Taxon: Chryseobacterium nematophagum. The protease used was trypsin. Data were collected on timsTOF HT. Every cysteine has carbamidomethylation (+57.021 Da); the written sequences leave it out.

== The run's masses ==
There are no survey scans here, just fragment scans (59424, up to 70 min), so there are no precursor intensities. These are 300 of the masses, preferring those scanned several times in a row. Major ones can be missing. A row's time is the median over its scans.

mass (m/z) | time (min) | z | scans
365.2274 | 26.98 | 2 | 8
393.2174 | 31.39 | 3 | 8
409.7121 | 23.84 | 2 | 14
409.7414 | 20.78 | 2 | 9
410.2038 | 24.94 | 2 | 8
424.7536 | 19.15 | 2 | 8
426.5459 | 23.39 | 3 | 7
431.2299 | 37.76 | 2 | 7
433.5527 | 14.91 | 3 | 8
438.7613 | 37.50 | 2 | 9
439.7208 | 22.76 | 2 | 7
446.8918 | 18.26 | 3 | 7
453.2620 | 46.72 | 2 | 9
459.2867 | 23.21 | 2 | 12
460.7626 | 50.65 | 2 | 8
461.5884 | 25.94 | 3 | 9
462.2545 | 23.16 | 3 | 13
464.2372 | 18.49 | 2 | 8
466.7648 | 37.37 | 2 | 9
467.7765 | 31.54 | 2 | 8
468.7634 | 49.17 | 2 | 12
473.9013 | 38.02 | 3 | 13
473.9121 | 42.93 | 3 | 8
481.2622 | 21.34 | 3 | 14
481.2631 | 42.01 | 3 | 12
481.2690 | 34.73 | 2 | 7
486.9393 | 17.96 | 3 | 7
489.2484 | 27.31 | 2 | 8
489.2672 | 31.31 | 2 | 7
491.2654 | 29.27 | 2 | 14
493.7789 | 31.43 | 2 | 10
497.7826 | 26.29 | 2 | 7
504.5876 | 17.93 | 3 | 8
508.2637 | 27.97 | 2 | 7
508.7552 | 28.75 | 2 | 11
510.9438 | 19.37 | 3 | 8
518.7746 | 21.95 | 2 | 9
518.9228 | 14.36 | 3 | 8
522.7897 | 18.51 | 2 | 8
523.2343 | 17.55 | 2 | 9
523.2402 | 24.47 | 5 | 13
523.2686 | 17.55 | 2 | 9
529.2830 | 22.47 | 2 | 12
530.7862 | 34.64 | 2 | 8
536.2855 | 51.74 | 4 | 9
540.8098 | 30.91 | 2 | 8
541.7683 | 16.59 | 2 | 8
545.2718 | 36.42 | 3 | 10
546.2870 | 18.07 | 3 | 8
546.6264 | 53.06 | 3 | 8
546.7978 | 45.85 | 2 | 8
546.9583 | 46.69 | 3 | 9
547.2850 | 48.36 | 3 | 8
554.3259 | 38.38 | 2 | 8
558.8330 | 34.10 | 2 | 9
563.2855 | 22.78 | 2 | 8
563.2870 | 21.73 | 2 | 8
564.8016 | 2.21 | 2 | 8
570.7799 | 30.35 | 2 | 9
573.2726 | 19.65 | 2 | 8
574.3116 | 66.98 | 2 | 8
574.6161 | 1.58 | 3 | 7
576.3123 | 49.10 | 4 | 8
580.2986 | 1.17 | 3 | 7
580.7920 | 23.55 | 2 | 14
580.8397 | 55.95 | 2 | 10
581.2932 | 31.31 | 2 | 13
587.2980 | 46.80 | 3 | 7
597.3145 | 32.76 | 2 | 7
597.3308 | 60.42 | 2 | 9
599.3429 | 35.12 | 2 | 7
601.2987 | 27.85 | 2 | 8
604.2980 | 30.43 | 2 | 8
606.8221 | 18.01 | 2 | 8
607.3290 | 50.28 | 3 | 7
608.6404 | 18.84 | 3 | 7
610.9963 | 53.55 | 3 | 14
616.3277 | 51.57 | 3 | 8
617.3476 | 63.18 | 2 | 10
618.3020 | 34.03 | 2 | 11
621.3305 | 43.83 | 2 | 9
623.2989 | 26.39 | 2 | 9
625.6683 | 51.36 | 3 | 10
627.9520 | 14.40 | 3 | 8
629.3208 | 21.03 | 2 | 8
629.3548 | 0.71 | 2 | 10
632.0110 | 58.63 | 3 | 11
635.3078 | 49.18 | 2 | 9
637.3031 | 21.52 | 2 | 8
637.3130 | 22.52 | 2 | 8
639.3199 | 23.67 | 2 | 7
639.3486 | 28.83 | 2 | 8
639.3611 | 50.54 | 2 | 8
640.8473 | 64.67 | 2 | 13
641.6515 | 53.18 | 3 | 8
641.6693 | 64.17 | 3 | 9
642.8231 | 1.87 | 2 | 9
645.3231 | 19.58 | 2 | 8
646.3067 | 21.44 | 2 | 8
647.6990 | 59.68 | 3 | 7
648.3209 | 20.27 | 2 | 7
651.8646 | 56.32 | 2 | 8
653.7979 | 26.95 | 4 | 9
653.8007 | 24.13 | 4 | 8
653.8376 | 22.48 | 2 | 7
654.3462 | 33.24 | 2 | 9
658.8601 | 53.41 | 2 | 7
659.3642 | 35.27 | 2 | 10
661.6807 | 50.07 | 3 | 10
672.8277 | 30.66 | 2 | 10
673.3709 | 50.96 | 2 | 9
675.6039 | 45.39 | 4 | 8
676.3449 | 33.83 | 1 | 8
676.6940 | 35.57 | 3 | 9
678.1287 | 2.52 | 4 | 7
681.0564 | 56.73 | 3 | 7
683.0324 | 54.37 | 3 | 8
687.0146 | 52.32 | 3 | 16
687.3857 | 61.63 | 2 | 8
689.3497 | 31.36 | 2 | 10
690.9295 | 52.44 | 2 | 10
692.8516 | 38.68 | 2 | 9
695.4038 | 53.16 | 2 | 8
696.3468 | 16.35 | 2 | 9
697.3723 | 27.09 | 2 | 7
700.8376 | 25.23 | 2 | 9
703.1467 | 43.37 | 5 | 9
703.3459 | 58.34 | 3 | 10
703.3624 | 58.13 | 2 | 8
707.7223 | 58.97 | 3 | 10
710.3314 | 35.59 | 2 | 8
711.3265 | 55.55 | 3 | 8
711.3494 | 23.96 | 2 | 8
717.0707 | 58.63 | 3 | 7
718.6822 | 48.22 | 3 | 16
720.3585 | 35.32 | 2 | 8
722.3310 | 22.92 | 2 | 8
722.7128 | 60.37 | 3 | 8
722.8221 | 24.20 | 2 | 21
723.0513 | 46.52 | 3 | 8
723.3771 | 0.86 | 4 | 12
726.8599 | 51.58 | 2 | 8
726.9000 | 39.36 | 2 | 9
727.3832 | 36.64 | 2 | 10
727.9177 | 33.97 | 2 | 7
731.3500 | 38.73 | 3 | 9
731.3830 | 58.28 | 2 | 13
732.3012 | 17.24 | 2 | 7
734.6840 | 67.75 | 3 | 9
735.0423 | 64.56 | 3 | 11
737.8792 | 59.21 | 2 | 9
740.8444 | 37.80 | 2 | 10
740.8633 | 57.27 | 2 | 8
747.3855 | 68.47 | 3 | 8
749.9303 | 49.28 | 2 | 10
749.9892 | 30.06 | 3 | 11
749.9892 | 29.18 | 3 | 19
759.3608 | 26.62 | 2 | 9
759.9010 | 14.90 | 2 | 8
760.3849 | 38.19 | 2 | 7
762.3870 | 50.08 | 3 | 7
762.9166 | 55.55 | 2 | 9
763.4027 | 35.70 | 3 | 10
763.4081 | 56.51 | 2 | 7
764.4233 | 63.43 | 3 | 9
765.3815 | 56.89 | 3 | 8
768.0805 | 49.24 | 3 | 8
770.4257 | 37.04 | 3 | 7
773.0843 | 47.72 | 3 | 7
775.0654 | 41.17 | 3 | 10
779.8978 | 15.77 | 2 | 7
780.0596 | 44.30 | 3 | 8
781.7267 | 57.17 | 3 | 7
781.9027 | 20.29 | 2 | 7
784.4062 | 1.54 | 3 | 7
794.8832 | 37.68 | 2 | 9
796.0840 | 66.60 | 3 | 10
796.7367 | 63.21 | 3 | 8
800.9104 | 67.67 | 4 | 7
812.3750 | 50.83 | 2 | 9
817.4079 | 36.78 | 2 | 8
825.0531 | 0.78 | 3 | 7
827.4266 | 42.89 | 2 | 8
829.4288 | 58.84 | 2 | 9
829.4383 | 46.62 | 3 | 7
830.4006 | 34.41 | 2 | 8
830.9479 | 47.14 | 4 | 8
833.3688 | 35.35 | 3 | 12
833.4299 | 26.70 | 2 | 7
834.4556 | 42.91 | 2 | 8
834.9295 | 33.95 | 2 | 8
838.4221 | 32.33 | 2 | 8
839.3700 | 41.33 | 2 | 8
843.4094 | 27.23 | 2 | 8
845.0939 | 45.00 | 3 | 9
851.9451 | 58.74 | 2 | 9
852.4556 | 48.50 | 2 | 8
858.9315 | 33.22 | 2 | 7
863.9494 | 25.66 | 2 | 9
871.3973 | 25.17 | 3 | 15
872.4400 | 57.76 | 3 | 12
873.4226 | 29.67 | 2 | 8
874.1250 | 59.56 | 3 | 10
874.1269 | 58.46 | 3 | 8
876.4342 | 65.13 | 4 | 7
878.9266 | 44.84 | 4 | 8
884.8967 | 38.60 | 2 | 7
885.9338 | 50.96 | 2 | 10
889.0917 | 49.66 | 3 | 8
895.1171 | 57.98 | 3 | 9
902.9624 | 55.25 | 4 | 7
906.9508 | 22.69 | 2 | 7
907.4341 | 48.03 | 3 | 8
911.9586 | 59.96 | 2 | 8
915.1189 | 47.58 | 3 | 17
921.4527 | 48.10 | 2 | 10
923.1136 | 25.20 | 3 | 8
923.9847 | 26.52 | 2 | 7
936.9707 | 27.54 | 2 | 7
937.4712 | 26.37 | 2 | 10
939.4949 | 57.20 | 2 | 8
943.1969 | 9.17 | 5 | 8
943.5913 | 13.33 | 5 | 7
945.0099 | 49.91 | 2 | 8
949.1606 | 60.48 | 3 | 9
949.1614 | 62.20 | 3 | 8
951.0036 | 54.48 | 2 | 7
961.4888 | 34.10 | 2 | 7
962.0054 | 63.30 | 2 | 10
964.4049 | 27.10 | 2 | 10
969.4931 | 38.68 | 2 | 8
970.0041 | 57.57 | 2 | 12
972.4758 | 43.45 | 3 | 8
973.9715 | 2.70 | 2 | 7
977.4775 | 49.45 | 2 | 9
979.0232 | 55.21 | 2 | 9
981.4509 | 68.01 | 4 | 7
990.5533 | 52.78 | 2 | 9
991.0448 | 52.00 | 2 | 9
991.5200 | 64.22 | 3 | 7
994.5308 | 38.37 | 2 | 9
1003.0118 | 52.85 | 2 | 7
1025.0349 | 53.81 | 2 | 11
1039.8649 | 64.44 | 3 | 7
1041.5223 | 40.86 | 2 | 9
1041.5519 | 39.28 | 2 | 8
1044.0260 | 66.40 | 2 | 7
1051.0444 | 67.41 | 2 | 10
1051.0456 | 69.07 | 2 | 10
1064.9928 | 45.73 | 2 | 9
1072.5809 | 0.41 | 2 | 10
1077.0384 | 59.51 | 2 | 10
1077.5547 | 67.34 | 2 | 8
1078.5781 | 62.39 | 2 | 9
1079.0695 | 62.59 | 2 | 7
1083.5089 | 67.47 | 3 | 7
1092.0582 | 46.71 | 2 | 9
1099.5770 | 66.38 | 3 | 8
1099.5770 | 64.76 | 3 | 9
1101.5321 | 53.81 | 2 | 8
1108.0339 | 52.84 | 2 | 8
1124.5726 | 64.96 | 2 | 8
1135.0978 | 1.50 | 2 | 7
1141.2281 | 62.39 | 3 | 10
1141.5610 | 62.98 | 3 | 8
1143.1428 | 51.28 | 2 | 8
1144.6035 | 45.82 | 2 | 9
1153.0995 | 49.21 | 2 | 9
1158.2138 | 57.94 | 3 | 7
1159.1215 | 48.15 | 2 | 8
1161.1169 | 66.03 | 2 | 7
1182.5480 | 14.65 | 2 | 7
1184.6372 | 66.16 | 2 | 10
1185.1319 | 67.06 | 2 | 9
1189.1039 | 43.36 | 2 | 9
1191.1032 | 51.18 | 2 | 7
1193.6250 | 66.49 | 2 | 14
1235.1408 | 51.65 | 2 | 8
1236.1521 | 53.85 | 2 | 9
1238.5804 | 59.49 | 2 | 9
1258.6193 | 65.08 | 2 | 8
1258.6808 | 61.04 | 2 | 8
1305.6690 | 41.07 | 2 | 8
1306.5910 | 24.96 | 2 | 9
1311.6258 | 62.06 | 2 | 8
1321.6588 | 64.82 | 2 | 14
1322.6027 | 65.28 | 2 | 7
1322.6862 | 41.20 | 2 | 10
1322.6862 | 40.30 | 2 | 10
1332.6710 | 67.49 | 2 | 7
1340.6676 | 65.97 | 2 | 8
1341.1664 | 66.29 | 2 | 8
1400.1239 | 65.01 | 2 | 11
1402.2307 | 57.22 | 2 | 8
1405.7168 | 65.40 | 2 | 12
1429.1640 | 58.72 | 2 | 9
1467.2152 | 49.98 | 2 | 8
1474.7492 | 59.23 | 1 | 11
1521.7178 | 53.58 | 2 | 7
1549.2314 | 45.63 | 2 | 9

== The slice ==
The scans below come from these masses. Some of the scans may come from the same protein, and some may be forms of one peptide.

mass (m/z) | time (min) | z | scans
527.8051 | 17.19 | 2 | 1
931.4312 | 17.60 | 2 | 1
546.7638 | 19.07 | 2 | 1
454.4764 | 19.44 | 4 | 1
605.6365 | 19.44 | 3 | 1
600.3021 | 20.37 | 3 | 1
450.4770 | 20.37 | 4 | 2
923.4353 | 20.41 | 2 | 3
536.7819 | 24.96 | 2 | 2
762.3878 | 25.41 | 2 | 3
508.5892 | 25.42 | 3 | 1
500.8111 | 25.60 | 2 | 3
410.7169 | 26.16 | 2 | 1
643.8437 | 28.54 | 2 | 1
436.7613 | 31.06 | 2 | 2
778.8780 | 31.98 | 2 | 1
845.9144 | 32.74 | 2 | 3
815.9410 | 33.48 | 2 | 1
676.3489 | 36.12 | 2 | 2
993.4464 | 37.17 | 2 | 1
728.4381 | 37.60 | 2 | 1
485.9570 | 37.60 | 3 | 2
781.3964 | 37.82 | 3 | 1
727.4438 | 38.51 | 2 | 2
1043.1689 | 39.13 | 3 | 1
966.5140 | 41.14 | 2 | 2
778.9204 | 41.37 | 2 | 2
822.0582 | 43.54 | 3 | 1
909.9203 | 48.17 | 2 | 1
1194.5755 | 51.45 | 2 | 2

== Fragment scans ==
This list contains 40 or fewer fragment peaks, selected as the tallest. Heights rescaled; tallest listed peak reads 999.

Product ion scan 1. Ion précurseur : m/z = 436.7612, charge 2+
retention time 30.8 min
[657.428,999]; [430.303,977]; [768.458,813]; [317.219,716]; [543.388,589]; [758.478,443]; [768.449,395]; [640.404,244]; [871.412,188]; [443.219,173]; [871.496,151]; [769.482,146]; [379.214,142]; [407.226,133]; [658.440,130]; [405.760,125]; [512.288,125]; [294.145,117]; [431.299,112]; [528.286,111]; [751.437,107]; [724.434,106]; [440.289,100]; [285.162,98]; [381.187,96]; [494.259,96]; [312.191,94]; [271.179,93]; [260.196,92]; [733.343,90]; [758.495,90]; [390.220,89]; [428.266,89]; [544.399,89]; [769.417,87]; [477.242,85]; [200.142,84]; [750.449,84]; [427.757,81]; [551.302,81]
Sequence: NTNIIGLK (firm, 99%)
Protein: DNA starvation/stationary phase protection protein (D1631_01490, A0A3M7TES5)
Peak annotations: [(260.196, "y2+ +LK"), (317.219, "y3+ +G"), (430.303, "y4+ +I"), (543.388, "y5+ +I"), (657.428, "y6+ +N"), (758.478, "y7+ +T"), (443.219, "b4+"), (640.404, "y6-NH3+"), (427.757, "precursor-H2O++")]

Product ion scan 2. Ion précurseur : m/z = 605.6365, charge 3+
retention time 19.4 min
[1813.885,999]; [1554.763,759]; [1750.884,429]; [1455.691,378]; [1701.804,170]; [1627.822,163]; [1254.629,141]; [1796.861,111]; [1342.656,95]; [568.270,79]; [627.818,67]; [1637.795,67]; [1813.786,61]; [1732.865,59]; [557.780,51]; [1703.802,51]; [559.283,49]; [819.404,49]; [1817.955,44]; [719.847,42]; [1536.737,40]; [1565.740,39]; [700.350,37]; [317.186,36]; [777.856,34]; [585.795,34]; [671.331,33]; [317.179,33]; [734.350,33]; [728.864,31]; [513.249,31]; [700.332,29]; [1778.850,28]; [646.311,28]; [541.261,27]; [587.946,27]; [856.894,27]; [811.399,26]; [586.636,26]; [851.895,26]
Sequence: IM[Oxidation]VNSHESVRPTGESR (good, 90%)
Protein: Glycoside hydrolase family 97 protein (D1632_09160, A0A3M7LCK0)
Peak annotations: [(646.311, "y6+"), (559.283, "y10++"), (1254.629, "y11+ +H"), (627.818, "y11++"), (671.331, "y12++ +S"), (1455.691, "y13+ +N"), (1554.763, "y14+ +V"), (1701.804, "y15+ +M[Oxidation]"), (719.847, "y13-NH3++"), (1637.795, "y15-CH4SO+"), (1536.737, "b14-NH3+")]

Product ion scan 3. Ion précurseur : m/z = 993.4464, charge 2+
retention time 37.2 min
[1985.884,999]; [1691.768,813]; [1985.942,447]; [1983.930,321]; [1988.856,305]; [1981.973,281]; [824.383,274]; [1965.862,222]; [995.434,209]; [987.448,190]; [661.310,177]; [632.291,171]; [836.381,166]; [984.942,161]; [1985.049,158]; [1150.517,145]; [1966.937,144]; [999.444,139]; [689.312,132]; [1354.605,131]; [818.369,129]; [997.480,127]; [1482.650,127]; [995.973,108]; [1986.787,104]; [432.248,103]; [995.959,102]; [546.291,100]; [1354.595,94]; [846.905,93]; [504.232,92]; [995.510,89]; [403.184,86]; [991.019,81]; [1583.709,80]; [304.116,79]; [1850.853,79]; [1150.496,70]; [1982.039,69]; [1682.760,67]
Sequence: TSDVTGAGFYYYDNPTSK (firm, 99%)
Protein: Uncharacterized protein (D1632_15990, A0A3M7LA20)
Peak annotations: [(432.248, "y4+"), (546.291, "y5+ +N"), (661.310, "y6+ +D"), (824.383, "y7+ +Y"), (987.448, "y8+ +Y"), (1354.595, "y11+ +GFY"), (1482.650, "y13+ +GA"), (1583.709, "y14+ +T"), (1682.760, "y15+ +V"), (304.116, "b3+ +TSD"), (403.184, "b4+ +V"), (504.232, "b5+ +T"), (632.291, "b7+ +GA"), (689.312, "b8+ +G"), (836.381, "b9+ +F"), (999.444, "b10+ +Y"), (818.369, "b9-H2O+"), (984.942, "precursor-NH3++"), (1985.884, "precursor+")]

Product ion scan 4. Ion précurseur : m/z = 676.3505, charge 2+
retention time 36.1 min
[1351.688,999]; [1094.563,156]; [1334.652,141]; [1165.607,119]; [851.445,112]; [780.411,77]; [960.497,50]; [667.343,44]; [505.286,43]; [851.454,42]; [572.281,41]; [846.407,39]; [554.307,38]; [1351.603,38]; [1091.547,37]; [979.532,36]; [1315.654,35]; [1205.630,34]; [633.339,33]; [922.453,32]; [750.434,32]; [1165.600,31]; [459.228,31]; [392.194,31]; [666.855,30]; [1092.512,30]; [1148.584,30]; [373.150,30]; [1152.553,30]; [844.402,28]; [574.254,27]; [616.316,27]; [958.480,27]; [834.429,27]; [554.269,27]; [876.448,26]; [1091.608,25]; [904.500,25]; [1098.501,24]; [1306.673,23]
Sequence: WADKAFQLMNK (firm, 99%)
Protein: Glycoside hydrolase family 97 protein (D1632_09160, A0A3M7LCK0)
Peak annotations: [(392.194, "y3+ +MNK"), (505.286, "y4+ +L"), (633.339, "y5+ +Q"), (780.411, "y6+ +F"), (851.445, "y7+ +A"), (979.532, "y8+ +K"), (1094.563, "y9+ +D"), (1165.607, "y10+ +A"), (373.150, "b3+ +WAD"), (572.281, "b5+ +KA"), (960.497, "b8+ +FQL"), (1091.547, "b9+ +M"), (616.316, "y5-NH3+"), (834.429, "y7-NH3+"), (1148.584, "y10-NH3+"), (554.269, "b5-H2O+"), (667.343, "precursor-H2O++"), (1351.688, "precursor+")]

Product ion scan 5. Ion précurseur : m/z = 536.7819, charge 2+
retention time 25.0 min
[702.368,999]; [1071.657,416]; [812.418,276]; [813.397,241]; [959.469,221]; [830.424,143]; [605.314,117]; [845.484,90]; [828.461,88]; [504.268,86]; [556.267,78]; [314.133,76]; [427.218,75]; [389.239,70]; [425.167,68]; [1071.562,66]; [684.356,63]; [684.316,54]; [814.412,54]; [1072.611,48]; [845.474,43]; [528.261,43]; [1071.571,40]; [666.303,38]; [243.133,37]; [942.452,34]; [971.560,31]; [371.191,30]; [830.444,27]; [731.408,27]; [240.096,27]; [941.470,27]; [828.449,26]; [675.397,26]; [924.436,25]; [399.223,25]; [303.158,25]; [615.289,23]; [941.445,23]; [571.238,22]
Sequence: IEQPTDLEK (firm, 99%)
Protein: Metalloprotease (D1632_01470, A0A3M7LD28)
Peak annotations: [(389.239, "y3+ +LEK"), (504.268, "y4+ +D"), (605.314, "y5+ +T"), (303.158, "y5++"), (702.368, "y6+ +P"), (830.424, "y7+ +Q"), (959.469, "y8+ +E"), (243.133, "b2+ +IE"), (371.191, "b3+ +Q"), (684.316, "b6+ +PTD"), (684.356, "y6-H2O+"), (812.418, "y7-H2O+"), (813.397, "y7-NH3+"), (941.470, "y8-H2O+"), (942.452, "y8-NH3+"), (666.303, "b6-H2O+"), (528.261, "precursor-NH3++"), (314.133, "internal PTD"), (427.218, "internal PTDL")]

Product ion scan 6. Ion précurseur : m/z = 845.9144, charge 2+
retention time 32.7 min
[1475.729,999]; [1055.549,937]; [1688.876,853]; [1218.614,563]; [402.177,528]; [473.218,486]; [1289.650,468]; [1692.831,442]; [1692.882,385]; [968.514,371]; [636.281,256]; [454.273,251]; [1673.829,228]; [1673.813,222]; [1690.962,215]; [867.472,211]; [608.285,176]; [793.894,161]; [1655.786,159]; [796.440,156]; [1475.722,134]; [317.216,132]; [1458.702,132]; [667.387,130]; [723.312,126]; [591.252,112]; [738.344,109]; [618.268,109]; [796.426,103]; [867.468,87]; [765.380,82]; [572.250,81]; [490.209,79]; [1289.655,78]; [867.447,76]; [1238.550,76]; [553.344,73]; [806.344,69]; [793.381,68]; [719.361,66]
Sequence: SQWAYSTAENVHLGK (firm, 99%)
Protein: Glycoside hydrolase family 97 protein (D1632_09160, A0A3M7LCK0)
Peak annotations: [(317.216, "y3+ +LGK"), (454.273, "y4+ +H"), (553.344, "y5+ +V"), (667.387, "y6+ +N"), (796.426, "y7+ +E"), (867.468, "y8+ +A"), (968.514, "y9+ +T"), (1055.549, "y10+ +S"), (1218.614, "y11+ +Y"), (1289.650, "y12+ +A"), (1475.729, "y13+ +W"), (402.177, "b3+ +SQW"), (473.218, "b4+ +A"), (636.281, "b5+ +Y"), (723.312, "b6+ +S"), (1458.702, "y13-NH3+"), (793.381, "y14-H2O++"), (793.894, "y14-NH3++"), (618.268, "b5-H2O+"), (806.344, "b7-H2O+"), (608.285, "a5+")]

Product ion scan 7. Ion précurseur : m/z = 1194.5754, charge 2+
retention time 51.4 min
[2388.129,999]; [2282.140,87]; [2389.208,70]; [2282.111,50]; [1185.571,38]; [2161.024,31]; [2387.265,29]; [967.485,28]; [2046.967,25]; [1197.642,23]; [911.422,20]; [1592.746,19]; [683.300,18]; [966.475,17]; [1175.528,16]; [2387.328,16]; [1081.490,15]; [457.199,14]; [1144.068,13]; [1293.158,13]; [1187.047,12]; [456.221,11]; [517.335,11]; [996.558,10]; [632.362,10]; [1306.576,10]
Sequence: NINN[Deamidated]PEIDTYMSSYIDELKK (fair, 65%) / NIN[Deamidated]NPEIDTYMSSYIDELKK (speculative, 15%) / N[Deamidated]INNPEIDTYMSSYIDELKK (speculative, 10%)
Protein: Metalloprotease (D1632_01470, A0A3M7LD28)
Peak annotations for the leading candidate: [(517.335, "y4+"), (632.362, "y5+ +D"), (1592.746, "y13+"), (966.475, "y16++ +PEI"), (2046.967, "y17+ +N[Deamidated]"), (2161.024, "y18+ +N"), (457.199, "b4+"), (683.300, "b6+ +PE"), (911.422, "b8+ +ID"), (1175.528, "b10+ +TY"), (1306.576, "b11+ +M"), (1185.571, "precursor-H2O++"), (2388.129, "precursor+")]

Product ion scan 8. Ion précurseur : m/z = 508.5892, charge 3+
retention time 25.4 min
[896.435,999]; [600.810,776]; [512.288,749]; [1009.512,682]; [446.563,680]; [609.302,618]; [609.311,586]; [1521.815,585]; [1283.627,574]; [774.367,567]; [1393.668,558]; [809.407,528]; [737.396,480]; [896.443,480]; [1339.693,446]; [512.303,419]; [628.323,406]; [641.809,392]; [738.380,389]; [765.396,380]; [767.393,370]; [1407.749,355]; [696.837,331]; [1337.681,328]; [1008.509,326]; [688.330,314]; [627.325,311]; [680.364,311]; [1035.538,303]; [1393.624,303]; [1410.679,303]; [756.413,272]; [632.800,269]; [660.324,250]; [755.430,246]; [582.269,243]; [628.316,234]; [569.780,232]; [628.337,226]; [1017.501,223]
Sequence: IQSGEISEEEFKK (firm, 99%)
Protein: Metalloprotease (D1632_01470, A0A3M7LD28)
Peak annotations: [(680.364, "y5+"), (809.407, "y6+ +E"), (896.435, "y7+ +S"), (1009.512, "y8+ +I"), (569.780, "y9++ +E"), (641.809, "y11++ +SG"), (1410.679, "y12+ +Q"), (628.337, "b6+"), (632.800, "y11-H2O++"), (1393.668, "y12-NH3+"), (696.837, "y12-H2O++")]

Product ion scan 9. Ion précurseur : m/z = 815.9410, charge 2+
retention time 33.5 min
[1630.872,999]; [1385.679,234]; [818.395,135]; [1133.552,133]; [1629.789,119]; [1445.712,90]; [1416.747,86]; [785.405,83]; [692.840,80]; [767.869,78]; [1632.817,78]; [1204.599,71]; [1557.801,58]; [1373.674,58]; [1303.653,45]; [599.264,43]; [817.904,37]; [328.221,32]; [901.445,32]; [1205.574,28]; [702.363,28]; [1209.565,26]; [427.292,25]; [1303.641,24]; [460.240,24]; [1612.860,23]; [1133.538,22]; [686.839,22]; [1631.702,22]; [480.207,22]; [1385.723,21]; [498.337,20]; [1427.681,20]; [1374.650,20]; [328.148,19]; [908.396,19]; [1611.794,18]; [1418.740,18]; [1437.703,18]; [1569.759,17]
Sequence: TIIVAPKAEEVMDSK (good, 90%)
Protein: Glycoside hydrolase family 97 protein (D1632_09160, A0A3M7LCK0)
Peak annotations: [(480.207, "y4+"), (908.396, "y8+"), (1133.552, "y10+ +PK"), (1204.599, "y11+ +A"), (1303.653, "y12+ +V"), (1416.747, "y13+ +I"), (328.221, "b3+ +TII"), (427.292, "b4+ +V"), (498.337, "b5+ +A"), (1630.872, "precursor+")]

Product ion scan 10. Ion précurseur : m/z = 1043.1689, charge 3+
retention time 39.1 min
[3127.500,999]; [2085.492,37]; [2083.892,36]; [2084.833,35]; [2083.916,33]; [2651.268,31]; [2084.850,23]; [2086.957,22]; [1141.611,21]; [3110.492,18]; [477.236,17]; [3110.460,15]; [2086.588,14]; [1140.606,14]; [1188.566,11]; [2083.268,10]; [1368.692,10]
Sequence: YEAIIYEDGKDADYINNPQSYNIYKK (tentative, 60%)
Protein: Glycoside hydrolase family 97 protein (D1632_09160, A0A3M7LCK0), if the peptide is right
Peak annotations: [(1140.606, "y9+"), (1368.692, "y11+ +NN"), (2651.268, "y22+"), (477.236, "b4+"), (3127.500, "precursor+")]

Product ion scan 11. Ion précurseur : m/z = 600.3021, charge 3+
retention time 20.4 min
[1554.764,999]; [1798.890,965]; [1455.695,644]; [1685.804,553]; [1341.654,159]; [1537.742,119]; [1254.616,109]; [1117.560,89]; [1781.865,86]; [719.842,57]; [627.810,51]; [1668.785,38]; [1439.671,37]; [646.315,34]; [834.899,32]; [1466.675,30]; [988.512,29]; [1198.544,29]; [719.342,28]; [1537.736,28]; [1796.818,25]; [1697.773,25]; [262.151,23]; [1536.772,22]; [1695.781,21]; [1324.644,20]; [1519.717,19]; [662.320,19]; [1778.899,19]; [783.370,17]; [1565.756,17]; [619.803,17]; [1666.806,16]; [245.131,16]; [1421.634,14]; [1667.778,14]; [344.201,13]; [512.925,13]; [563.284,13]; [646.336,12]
Relative to scan 2, this peptide measures about 16.00 Da lighter. The peaks in common include scan 2's y6+, y11+, y11++, y13+ and y14+. Moved by the same mass: scan 2's y15+ to 1685.804.
Sequence: IMVNSHESVRPTGESR (firm, 99%)
Protein: Glycoside hydrolase family 97 protein (D1632_09160, A0A3M7LCK0)
Peak annotations: [(262.151, "y2+ +SR"), (646.315, "y6+"), (988.512, "y9+ +SVR"), (1117.560, "y10+ +E"), (1254.616, "y11+ +H"), (627.810, "y11++"), (1341.654, "y12+ +S"), (1455.695, "y13+ +N"), (1554.764, "y14+ +V"), (1685.804, "y15+ +M"), (245.131, "b2+ +IM"), (344.201, "b3+ +V"), (1537.742, "b14+"), (662.320, "y12-H2O++"), (719.342, "y13-H2O++"), (719.842, "y13-NH3++"), (1537.736, "y14-NH3+"), (1667.778, "y15-H2O+"), (1668.785, "y15-NH3+"), (834.899, "y15-NH3++"), (1519.717, "b14-H2O+"), (1798.890, "precursor+")]

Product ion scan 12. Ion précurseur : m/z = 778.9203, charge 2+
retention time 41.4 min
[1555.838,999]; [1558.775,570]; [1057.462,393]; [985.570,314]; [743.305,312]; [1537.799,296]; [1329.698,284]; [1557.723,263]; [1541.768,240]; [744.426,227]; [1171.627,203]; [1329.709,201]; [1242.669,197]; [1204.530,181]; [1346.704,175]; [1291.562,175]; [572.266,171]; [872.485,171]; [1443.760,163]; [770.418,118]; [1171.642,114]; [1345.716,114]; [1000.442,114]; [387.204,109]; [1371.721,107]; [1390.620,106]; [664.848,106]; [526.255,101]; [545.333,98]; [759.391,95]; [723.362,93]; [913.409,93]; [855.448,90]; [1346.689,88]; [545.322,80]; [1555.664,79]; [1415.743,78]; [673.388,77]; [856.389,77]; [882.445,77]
Sequence: NLSAGEIQAQLADVK (firm, 99%)
Protein: Large ribosomal subunit protein uL29 (rpmC, A0A3M7LF09)
Peak annotations: [(545.333, "y5+"), (673.388, "y6+ +Q"), (744.426, "y7+ +A"), (872.485, "y8+ +Q"), (985.570, "y9+ +I"), (1171.627, "y11+ +GE"), (1242.669, "y12+ +A"), (1329.698, "y13+ +S"), (572.266, "b6+"), (855.448, "y8-NH3+")]

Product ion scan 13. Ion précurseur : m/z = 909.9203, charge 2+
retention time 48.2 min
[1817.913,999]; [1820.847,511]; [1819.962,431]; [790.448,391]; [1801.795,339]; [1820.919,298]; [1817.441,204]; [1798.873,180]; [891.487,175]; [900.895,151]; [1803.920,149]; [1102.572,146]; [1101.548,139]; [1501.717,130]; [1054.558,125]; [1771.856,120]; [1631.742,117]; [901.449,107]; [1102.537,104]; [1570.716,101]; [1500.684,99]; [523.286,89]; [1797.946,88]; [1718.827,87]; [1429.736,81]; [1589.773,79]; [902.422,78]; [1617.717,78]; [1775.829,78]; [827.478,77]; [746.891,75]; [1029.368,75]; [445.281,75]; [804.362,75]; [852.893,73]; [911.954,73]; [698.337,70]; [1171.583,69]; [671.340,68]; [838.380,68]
Sequence: WMGGSMDYTPGIFQTK (good, 90%)
Protein: Glycoside hydrolase family 97 protein (D1632_09160, A0A3M7LCK0)
Peak annotations: [(523.286, "y4+"), (790.448, "y7+ +PGI"), (891.487, "y8+ +T"), (1054.558, "y9+ +Y"), (1501.717, "y14+"), (1029.368, "b9+"), (900.895, "precursor-H2O++")]

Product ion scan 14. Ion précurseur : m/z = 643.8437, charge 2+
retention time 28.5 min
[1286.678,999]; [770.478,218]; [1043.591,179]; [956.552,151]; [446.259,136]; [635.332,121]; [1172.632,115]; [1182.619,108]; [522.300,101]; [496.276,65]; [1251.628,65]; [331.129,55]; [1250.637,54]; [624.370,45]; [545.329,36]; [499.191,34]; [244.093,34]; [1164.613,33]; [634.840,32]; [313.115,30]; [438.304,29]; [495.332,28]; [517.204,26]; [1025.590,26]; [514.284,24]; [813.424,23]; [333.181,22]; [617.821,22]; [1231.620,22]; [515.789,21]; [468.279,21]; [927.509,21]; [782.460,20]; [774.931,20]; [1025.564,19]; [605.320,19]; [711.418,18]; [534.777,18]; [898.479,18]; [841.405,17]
Sequence: NESWKPVLGEK (firm, 99%)
Protein: Glycoside hydrolase family 97 protein (D1632_09160, A0A3M7LCK0)
Peak annotations: [(333.181, "y3+ +GEK"), (446.259, "y4+ +L"), (545.329, "y5+ +V"), (770.478, "y7+ +KP"), (956.552, "y8+ +W"), (1043.591, "y9+ +S"), (522.300, "y9++"), (1172.632, "y10+ +E"), (244.093, "b2+ +NE"), (331.129, "b3+ +S"), (517.204, "b4+ +W"), (624.370, "y6-H2O+"), (1025.590, "y9-H2O+"), (313.115, "b3-H2O+"), (499.191, "b4-H2O+"), (634.840, "precursor-H2O++"), (635.332, "precursor-NH3++"), (1286.678, "precursor+"), (438.304, "internal KPVL"), (496.276, "internal PVLGE")]

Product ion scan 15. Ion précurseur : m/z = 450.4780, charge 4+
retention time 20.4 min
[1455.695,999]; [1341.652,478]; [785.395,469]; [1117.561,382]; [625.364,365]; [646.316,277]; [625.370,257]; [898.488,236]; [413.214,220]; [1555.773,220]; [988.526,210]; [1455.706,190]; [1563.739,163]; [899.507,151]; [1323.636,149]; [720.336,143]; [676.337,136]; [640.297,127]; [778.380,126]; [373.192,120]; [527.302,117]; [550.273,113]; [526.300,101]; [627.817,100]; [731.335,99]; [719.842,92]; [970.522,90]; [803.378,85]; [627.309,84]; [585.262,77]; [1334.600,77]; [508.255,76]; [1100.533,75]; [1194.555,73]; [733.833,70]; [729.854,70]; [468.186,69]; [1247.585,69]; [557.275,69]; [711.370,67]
Same neutral mass as scan 11, in a different charge state and at about the same time. The peaks in common include that scan's y6+, y9+, y10+, y11++, y12+ and y13+.
Sequence: IMVNSHESVRPTGESR (good, 90%)
Protein: Glycoside hydrolase family 97 protein (D1632_09160, A0A3M7LCK0)
Peak annotations: [(646.316, "y6+"), (988.526, "y9+ +SVR"), (1117.561, "y10+ +E"), (373.192, "y10+++"), (627.817, "y11++ +H"), (1341.652, "y12+ +S"), (1455.695, "y13+ +N"), (676.337, "b12++"), (785.395, "y7-NH3+"), (1100.533, "y10-NH3+"), (550.273, "y10-H2O++"), (1323.636, "y12-H2O+"), (719.842, "y13-NH3++"), (468.186, "internal NSHE")]

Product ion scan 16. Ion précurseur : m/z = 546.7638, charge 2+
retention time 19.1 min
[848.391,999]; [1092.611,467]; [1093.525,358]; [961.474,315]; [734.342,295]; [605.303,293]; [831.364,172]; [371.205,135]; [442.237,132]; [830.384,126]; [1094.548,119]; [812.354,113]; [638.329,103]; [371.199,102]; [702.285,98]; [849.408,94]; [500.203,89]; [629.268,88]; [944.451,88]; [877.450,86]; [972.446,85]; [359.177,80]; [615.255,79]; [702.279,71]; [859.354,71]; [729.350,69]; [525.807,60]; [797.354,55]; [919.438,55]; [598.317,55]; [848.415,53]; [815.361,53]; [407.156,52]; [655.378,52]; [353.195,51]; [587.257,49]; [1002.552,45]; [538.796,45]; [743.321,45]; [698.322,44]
Sequence: MLNEYAHSK (firm, 99%)
Protein: Glycoside hydrolase family 97 protein (D1632_09160, A0A3M7LCK0)
Peak annotations: [(371.205, "y3+ +HSK"), (442.237, "y4+ +A"), (605.303, "y5+ +Y"), (734.342, "y6+ +E"), (848.391, "y7+ +N"), (961.474, "y8+ +L"), (359.177, "b3+ +MLN"), (353.195, "y3-H2O+"), (830.384, "y7-H2O+"), (831.364, "y7-NH3+"), (944.451, "y8-NH3+"), (407.156, "internal NEY")]

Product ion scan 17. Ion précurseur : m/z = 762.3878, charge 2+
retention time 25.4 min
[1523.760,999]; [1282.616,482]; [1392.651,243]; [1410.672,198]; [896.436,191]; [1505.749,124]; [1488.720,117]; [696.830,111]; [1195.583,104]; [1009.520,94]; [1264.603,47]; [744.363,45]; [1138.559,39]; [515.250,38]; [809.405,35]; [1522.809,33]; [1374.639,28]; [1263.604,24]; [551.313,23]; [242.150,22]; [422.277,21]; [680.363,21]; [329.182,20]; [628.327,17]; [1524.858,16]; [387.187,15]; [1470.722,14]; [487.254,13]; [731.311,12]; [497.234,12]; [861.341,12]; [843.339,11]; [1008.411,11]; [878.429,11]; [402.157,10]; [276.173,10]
The same neutral mass as scan 8, at another charge and at about the same time. Shared peaks include scan 8's b6+, y5+, y6+, y7+, y8+ and y12+.
Sequence: IQSGEISEEEFKK (firm, 99%)
Protein: Metalloprotease (D1632_01470, A0A3M7LD28)
Peak annotations: [(422.277, "y3+ +FKK"), (551.313, "y4+ +E"), (680.363, "y5+ +E"), (809.405, "y6+ +E"), (896.436, "y7+ +S"), (1009.520, "y8+ +I"), (1138.559, "y9+ +E"), (1195.583, "y10+ +G"), (1282.616, "y11+ +S"), (1410.672, "y12+ +Q"), (242.150, "b2+ +IQ"), (329.182, "b3+ +S"), (515.250, "b5+ +GE"), (628.327, "b6+ +I"), (878.429, "y7-H2O+"), (1264.603, "y11-H2O+"), (696.830, "y12-H2O++"), (497.234, "b5-H2O+"), (487.254, "a5+"), (1523.760, "precursor+"), (276.173, "internal FK"), (387.187, "internal SGEI")]

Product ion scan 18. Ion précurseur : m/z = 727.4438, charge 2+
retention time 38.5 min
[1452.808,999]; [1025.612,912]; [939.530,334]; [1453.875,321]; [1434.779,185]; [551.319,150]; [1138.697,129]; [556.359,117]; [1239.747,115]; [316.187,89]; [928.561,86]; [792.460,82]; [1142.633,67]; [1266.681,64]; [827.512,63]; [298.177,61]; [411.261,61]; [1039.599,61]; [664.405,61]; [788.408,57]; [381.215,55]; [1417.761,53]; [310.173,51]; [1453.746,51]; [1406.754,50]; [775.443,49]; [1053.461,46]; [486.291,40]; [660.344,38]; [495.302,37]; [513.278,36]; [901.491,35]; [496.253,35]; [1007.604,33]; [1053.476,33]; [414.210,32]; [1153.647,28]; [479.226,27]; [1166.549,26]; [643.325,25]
Sequence: TLTLPTTGIPVGKR (good, 90%)
Protein: Uncharacterized protein (D1632_15990, A0A3M7LA20)
Peak annotations: [(556.359, "y5+"), (827.512, "y8+ +TGI"), (928.561, "y9+ +T"), (1025.612, "y10+ +P"), (1138.697, "y11+ +L"), (1239.747, "y12+ +T"), (316.187, "b3+ +TLT"), (1007.604, "y10-H2O+"), (298.177, "b3-H2O+"), (411.261, "b4-H2O+"), (1453.875, "precursor+")]
Likely interfering peptide: GKNNVFQIGLAYK/2 at m/z 726.41, with y3+ 381.215, b4+ 414.210, b5+ 513.278, y5+ 551.319, b6+ 660.344, y6+ 664.405, b7+ 788.408, y7+ 792.460, b8+ 901.491, y8+ 939.530, b11+ 1142.633, y11+ 1266.681

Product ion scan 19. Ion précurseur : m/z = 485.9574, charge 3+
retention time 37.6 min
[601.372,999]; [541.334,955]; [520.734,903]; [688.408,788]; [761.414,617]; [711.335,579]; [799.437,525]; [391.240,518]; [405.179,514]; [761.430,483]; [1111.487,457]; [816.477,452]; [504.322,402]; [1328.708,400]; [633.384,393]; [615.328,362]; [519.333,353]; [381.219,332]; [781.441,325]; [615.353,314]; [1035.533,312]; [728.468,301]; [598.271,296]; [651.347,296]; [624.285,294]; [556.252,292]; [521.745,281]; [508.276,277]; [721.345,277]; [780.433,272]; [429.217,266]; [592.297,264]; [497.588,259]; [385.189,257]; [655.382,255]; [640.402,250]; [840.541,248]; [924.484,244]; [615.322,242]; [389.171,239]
Sequence: LIKDAVQSPLMLK (firm, 99%)
Protein: Glycoside hydrolase family 97 protein (D1632_09160, A0A3M7LCK0)
Peak annotations: [(391.240, "y3+ +MLK"), (504.322, "y4+ +L"), (601.372, "y5+ +P"), (688.408, "y6+ +S"), (816.477, "y7+ +Q"), (615.353, "y11++"), (541.334, "b5+"), (640.402, "b6+ +V"), (655.382, "b12++"), (799.437, "y7-NH3+"), (429.217, "internal SPLM")]

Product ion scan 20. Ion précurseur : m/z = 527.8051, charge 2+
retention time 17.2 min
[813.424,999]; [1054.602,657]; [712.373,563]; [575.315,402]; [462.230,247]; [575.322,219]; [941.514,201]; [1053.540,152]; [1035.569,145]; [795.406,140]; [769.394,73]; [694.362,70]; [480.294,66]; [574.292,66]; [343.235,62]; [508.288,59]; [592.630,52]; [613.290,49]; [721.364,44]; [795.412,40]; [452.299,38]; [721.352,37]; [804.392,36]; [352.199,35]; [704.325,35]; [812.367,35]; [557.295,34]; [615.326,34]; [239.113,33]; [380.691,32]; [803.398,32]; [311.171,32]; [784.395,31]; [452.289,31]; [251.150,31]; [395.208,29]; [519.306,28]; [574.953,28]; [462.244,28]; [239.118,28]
Sequence: LKTHLTADR (firm, 99%)
Protein: Glycoside hydrolase family 97 protein (D1632_09160, A0A3M7LCK0)
Peak annotations: [(462.230, "y4+"), (575.315, "y5+ +L"), (712.373, "y6+ +H"), (813.424, "y7+ +T"), (941.514, "y8+ +K"), (343.235, "b3+ +LKT"), (480.294, "b4+ +H"), (694.362, "y6-H2O+"), (795.412, "y7-H2O+"), (452.299, "a4+"), (1054.602, "precursor+"), (239.113, "internal TH"), (251.150, "internal HL"), (352.199, "internal THL")]

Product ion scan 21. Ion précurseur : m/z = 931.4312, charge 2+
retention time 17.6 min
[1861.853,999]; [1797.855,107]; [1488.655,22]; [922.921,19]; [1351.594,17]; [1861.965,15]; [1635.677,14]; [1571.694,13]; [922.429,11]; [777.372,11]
Sequence: LIM[Oxidation]HHETSGSATNYER (good, 90%)
Protein: Glycoside hydrolase family 97 protein (D1632_09160, A0A3M7LCK0)
Peak annotations: [(1351.594, "y12+"), (1488.655, "y13+ +H"), (1635.677, "y14+ +M[Oxidation]"), (777.372, "b6+"), (922.429, "precursor-H2O++"), (922.921, "precursor-NH3++"), (1861.853, "precursor+")]

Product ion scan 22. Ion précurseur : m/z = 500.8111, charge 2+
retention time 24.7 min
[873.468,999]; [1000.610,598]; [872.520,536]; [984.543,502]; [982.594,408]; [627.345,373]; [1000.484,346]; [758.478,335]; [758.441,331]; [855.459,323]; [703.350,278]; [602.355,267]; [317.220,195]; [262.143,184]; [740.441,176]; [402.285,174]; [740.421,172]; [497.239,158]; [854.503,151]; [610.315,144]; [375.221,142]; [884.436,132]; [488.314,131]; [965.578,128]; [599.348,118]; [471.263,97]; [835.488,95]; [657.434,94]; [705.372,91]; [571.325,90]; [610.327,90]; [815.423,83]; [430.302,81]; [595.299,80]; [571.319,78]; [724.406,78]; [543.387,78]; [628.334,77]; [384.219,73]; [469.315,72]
Compared with scan 1, this peptide measures about 128.10 Da heavier. The peaks in common include scan 1's y3+, y4+, y5+, y6+ and y7+. Moved by the same mass: that scan's b4+ to 571.319 (b5+ here).
Sequence: KNTNIIGLK (firm, 99%)
Protein: DNA starvation/stationary phase protection protein (D1631_01490, A0A3M7TES5)
Peak annotations: [(317.220, "y3+ +GLK"), (430.302, "y4+ +I"), (543.387, "y5+ +I"), (657.434, "y6+ +N"), (758.478, "y7+ +T"), (872.520, "y8+ +N"), (571.319, "b5+"), (854.503, "b8+ +IGL"), (724.406, "b7-NH3+"), (1000.610, "precursor+")]
Likely interfering peptide: KDGVNLLDK/2 at m/z 501.28, with y3+ 375.221, y5+ 602.355, b6+ 627.345, y7+ 758.441, b8+ 855.459, y8+ 873.468

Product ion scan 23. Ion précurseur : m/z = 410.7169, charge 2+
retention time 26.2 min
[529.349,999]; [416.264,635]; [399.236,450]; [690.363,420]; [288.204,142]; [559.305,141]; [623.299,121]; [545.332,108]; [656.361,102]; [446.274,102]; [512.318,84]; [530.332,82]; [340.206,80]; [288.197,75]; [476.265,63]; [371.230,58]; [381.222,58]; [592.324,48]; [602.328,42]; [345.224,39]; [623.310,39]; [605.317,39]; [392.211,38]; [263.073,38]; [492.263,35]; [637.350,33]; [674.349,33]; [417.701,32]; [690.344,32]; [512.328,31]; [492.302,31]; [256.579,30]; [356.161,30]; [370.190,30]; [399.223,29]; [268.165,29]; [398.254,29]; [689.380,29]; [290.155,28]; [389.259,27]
Sequence: unidentified

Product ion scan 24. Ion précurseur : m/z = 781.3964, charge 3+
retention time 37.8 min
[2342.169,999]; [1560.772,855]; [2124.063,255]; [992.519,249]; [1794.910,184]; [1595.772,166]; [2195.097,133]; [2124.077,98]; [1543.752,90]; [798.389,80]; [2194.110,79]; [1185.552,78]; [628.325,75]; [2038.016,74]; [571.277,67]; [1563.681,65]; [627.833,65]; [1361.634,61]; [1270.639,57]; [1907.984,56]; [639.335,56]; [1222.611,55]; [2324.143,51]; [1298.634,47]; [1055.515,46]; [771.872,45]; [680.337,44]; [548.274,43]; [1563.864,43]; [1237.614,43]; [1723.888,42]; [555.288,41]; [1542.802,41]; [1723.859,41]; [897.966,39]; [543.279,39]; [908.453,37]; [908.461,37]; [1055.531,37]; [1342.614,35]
Sequence: FASEIAKPEDAKFDLNNGFTK (firm, 99%)
Protein: Glycoside hydrolase family 97 protein (D1632_09160, A0A3M7LCK0)
Peak annotations: [(680.337, "y6+"), (908.453, "y8+ +DL"), (1055.515, "y9+ +F"), (627.833, "y11++ +AK"), (1595.772, "y14+ +PED"), (798.389, "y14++"), (1723.859, "y15+ +K"), (1794.910, "y16+ +A"), (897.966, "y16++"), (1907.984, "y17+ +I"), (2124.063, "y19+ +SE"), (2195.097, "y20+ +A"), (548.274, "b5+"), (1237.614, "y11-NH3+"), (571.277, "b11-H2O++"), (1270.639, "b12-NH3+"), (2342.169, "precursor+")]

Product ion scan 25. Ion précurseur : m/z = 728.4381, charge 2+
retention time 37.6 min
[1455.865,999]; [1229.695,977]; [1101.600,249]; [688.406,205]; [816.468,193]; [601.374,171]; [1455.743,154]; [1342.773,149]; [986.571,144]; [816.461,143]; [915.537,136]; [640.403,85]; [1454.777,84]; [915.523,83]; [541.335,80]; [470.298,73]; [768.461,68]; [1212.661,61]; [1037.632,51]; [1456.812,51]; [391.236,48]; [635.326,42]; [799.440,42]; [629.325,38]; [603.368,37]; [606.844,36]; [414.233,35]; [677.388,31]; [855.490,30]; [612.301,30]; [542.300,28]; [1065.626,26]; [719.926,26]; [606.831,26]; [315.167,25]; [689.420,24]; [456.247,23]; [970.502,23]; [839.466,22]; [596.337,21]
Same neutral mass as scan 19, in a different charge state and at about the same time. Shared peaks include that scan's b5+, b6+, y3+, y5+, y6+ and y7+.
Sequence: LIKDAVQSPLMLK (firm, 99%)
Protein: Glycoside hydrolase family 97 protein (D1632_09160, A0A3M7LCK0)
Peak annotations: [(391.236, "y3+ +MLK"), (601.374, "y5+ +PL"), (688.406, "y6+ +S"), (816.468, "y7+ +Q"), (915.537, "y8+ +V"), (986.571, "y9+ +A"), (1101.600, "y10+ +D"), (1229.695, "y11+ +K"), (1342.773, "y12+ +I"), (470.298, "b4+"), (541.335, "b5+ +A"), (640.403, "b6+ +V"), (768.461, "b7+ +Q"), (855.490, "b8+ +S"), (1065.626, "b10+ +PL"), (799.440, "y7-NH3+"), (542.300, "y10-H2O++"), (1212.661, "y11-NH3+"), (606.831, "y11-NH3++"), (1037.632, "a10+"), (719.926, "precursor-NH3++"), (1455.865, "precursor+"), (315.167, "internal KDA"), (414.233, "internal KDAV")]

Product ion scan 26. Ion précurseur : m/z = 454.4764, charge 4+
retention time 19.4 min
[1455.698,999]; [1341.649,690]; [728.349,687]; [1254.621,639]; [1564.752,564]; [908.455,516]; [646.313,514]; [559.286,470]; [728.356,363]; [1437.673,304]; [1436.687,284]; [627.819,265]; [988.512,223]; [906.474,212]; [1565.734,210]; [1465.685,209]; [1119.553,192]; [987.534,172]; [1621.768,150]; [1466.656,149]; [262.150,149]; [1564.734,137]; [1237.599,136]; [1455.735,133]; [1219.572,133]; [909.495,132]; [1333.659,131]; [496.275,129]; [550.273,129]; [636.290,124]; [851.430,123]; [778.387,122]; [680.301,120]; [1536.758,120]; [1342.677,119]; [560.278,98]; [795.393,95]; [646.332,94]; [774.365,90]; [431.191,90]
Same neutral mass as scan 2, in a different charge state and at about the same time. Shared peaks include that scan's y6+, y10++, y11+, y11++ and y13+.
Sequence: IM[Oxidation]VNSHESVRPTGESR (good, 90%)
Protein: Glycoside hydrolase family 97 protein (D1632_09160, A0A3M7LCK0)
Peak annotations: [(262.150, "y2+ +SR"), (646.313, "y6+"), (988.512, "y9+ +SVR"), (559.286, "y10++ +E"), (1254.621, "y11+ +H"), (627.819, "y11++"), (1341.649, "y12+ +S"), (1455.698, "y13+ +N"), (728.349, "y13++"), (431.191, "y4-NH3+"), (550.273, "y10-H2O++"), (1237.599, "y11-NH3+"), (1437.673, "y13-H2O+"), (1536.758, "y14-H2O+")]

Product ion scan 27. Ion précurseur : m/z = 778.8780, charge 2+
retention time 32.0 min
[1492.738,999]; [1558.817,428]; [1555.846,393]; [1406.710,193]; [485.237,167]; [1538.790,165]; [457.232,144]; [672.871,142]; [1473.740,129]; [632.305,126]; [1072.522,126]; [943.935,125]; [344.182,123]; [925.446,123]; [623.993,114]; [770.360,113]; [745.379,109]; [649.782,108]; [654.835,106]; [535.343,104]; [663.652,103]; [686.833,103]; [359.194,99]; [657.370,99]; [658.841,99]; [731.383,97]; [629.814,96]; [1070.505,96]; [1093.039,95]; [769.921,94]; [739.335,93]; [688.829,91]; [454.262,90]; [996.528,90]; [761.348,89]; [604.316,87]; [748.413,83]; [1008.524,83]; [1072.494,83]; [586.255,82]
Sequence: SPDGKFEM[Oxidation]NFQLK (good, 90%)
Protein: Glycoside hydrolase family 97 protein (D1632_09160, A0A3M7LCK0)
Peak annotations: [(925.446, "y7+"), (1072.522, "y8+ +F"), (686.833, "y11++ +DGK"), (485.237, "b5+"), (632.305, "b6+ +F"), (761.348, "b7+ +E"), (654.835, "y11-CH4SO++"), (770.360, "precursor-NH3++")]

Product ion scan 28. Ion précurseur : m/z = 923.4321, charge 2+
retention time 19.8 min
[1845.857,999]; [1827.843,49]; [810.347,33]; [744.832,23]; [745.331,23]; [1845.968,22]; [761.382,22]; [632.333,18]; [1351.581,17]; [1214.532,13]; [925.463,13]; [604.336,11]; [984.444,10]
Sequence: LIMHHETSGSATNYER (good, 90%)
Protein: Glycoside hydrolase family 97 protein (D1632_09160, A0A3M7LCK0)
Peak annotations: [(984.444, "y9+"), (1214.532, "y11+ +ET"), (1351.581, "y12+ +H"), (744.832, "y13++ +H"), (810.347, "y14++ +M"), (632.333, "b5+"), (761.382, "b6+ +E"), (1845.857, "precursor+"), (745.331, "y13++ isotope")]

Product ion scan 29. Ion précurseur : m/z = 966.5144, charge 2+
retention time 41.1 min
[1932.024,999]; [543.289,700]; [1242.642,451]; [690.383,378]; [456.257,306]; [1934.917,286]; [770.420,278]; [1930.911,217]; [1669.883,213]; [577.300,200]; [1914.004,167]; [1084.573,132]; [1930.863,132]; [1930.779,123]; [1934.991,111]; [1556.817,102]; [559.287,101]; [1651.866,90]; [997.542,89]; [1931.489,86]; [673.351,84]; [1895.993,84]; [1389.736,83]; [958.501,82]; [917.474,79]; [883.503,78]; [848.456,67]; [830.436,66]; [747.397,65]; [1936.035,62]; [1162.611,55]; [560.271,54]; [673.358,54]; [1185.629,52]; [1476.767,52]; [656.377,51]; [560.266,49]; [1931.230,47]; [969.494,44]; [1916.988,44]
Sequence: VYISNIGTSNINISPSPR (firm, 99%)
Protein: Uncharacterized protein (D1632_15990, A0A3M7LA20)
Peak annotations: [(456.257, "y4+"), (543.289, "y5+ +S"), (656.377, "y6+ +I"), (770.420, "y7+ +N"), (883.503, "y8+ +I"), (997.542, "y9+ +N"), (1084.573, "y10+ +S"), (1185.629, "y11+ +T"), (1242.642, "y12+ +G"), (1556.817, "y15+ +SNI"), (1669.883, "y16+ +I"), (577.300, "b5+"), (690.383, "b6+ +I"), (747.397, "b7+ +G"), (848.456, "b8+ +T"), (1162.611, "b11+ +SNI"), (1389.736, "b13+ +NI"), (1476.767, "b14+ +S"), (1651.866, "y16-H2O+"), (559.287, "b5-H2O+"), (560.271, "b5-NH3+"), (673.358, "b6-NH3+"), (830.436, "b8-H2O+"), (917.474, "b9-H2O+"), (1932.024, "precursor+")]

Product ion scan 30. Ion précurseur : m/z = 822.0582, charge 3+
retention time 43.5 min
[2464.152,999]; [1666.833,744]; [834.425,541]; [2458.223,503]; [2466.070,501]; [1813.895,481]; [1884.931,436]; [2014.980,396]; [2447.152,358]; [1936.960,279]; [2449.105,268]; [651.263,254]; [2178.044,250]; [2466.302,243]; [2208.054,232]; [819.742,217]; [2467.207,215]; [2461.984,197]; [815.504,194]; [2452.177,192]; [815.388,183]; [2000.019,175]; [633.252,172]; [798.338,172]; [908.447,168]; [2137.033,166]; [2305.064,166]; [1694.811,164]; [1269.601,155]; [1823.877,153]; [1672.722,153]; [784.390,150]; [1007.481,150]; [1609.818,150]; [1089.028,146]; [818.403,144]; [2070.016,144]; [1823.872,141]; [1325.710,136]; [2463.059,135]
Sequence: GTEYEAFGGNNPDHQTILPFTR (good, 90%)
Protein: Glycoside hydrolase family 97 protein (D1632_09160, A0A3M7LCK0)
Peak annotations: [(1609.818, "y14+"), (1666.833, "y15+ +G"), (1813.895, "y16+ +F"), (1884.931, "y17+ +A"), (1007.481, "y18++ +E"), (1089.028, "y19++ +Y"), (651.263, "b6+"), (798.338, "b7+ +F"), (633.252, "b6-H2O+"), (2464.152, "precursor+")]

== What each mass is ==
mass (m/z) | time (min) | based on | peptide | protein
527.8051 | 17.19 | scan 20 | LKTHLTADR | Glycoside hydrolase family 97 protein (A0A3M7LCK0)
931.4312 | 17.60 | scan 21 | LIM[Oxidation]HHETSGSATNYER | Glycoside hydrolase family 97 protein (A0A3M7LCK0)
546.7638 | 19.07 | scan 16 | MLNEYAHSK | Glycoside hydrolase family 97 protein (A0A3M7LCK0)
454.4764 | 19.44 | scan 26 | IM[Oxidation]VNSHESVRPTGESR | Glycoside hydrolase family 97 protein (A0A3M7LCK0)
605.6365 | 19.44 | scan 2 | IM[Oxidation]VNSHESVRPTGESR | Glycoside hydrolase family 97 protein (A0A3M7LCK0)
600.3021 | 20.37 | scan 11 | IMVNSHESVRPTGESR | Glycoside hydrolase family 97 protein (A0A3M7LCK0)
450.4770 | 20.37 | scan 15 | IMVNSHESVRPTGESR | Glycoside hydrolase family 97 protein (A0A3M7LCK0)
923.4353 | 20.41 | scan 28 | LIMHHETSGSATNYER | Glycoside hydrolase family 97 protein (A0A3M7LCK0)
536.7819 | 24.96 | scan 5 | IEQPTDLEK | Metalloprotease (A0A3M7LD28)
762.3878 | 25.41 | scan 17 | IQSGEISEEEFKK | Metalloprotease (A0A3M7LD28)
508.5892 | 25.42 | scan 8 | IQSGEISEEEFKK | Metalloprotease (A0A3M7LD28)
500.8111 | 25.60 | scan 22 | KNTNIIGLK | DNA starvation/stationary phase protection protein (A0A3M7TES5)
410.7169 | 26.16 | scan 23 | no label | -
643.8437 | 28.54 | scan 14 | NESWKPVLGEK | Glycoside hydrolase family 97 protein (A0A3M7LCK0)
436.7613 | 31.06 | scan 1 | NTNIIGLK | DNA starvation/stationary phase protection protein (A0A3M7TES5)
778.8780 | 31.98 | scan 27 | SPDGKFEM[Oxidation]NFQLK | Glycoside hydrolase family 97 protein (A0A3M7LCK0)
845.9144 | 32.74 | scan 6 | SQWAYSTAENVHLGK | Glycoside hydrolase family 97 protein (A0A3M7LCK0)
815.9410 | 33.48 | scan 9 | TIIVAPKAEEVMDSK | Glycoside hydrolase family 97 protein (A0A3M7LCK0)
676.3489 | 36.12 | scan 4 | WADKAFQLMNK | Glycoside hydrolase family 97 protein (A0A3M7LCK0)
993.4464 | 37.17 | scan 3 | TSDVTGAGFYYYDNPTSK | Uncharacterized protein (A0A3M7LA20)
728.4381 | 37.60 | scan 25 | LIKDAVQSPLMLK | Glycoside hydrolase family 97 protein (A0A3M7LCK0)
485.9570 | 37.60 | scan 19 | LIKDAVQSPLMLK | Glycoside hydrolase family 97 protein (A0A3M7LCK0)
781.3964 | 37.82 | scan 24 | FASEIAKPEDAKFDLNNGFTK | Glycoside hydrolase family 97 protein (A0A3M7LCK0)
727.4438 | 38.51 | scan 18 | TLTLPTTGIPVGKR | Uncharacterized protein (A0A3M7LA20)
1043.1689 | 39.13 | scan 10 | YEAIIYEDGKDADYINNPQSYNIYKK (uncertain) | Glycoside hydrolase family 97 protein (A0A3M7LCK0), if the peptide is right
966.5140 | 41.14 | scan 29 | VYISNIGTSNINISPSPR | Uncharacterized protein (A0A3M7LA20)
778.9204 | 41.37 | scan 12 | NLSAGEIQAQLADVK | rpmC
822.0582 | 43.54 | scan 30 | GTEYEAFGGNNPDHQTILPFTR | Glycoside hydrolase family 97 protein (A0A3M7LCK0)
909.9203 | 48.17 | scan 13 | WMGGSMDYTPGIFQTK | Glycoside hydrolase family 97 protein (A0A3M7LCK0)
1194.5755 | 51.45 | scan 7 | NINN[Deamidated]PEIDTYMSSYIDELKK (site uncertain) | Metalloprotease (A0A3M7LD28)

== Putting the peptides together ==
- Scans 1 and 22: 2 peptides of DNA starvation/stationary phase protection protein (D1631_01490, A0A3M7TES5). These scans cover residues 2-10 of its 158 residues.
- Scans 2, 4, 6, 9, 11, 13, 14, 15, 16, 19, 20, 21, 24, 25, 26, 27, 28 and 30: 13 peptides of Glycoside hydrolase family 97 protein (D1632_09160, A0A3M7LCK0). These scans cover residues 25-37, 70-90, 99-109, 213-225, 258-266, 283-297, 331-345, 413-421, 425-451, 493-508 and 521-558 of its 718 residues. Scan 10 may belong here too.
- Scans 3, 18 and 29: 3 peptides of Uncharacterized protein (D1632_15990, A0A3M7LA20). These scans cover residues 84-101 and 143-174 of its 203 residues.
- Scans 5, 7, 8 and 17: 3 peptides of Metalloprotease (D1632_01470, A0A3M7LD28). These scans cover residues 42-50 and 261-293 of its 295 residues.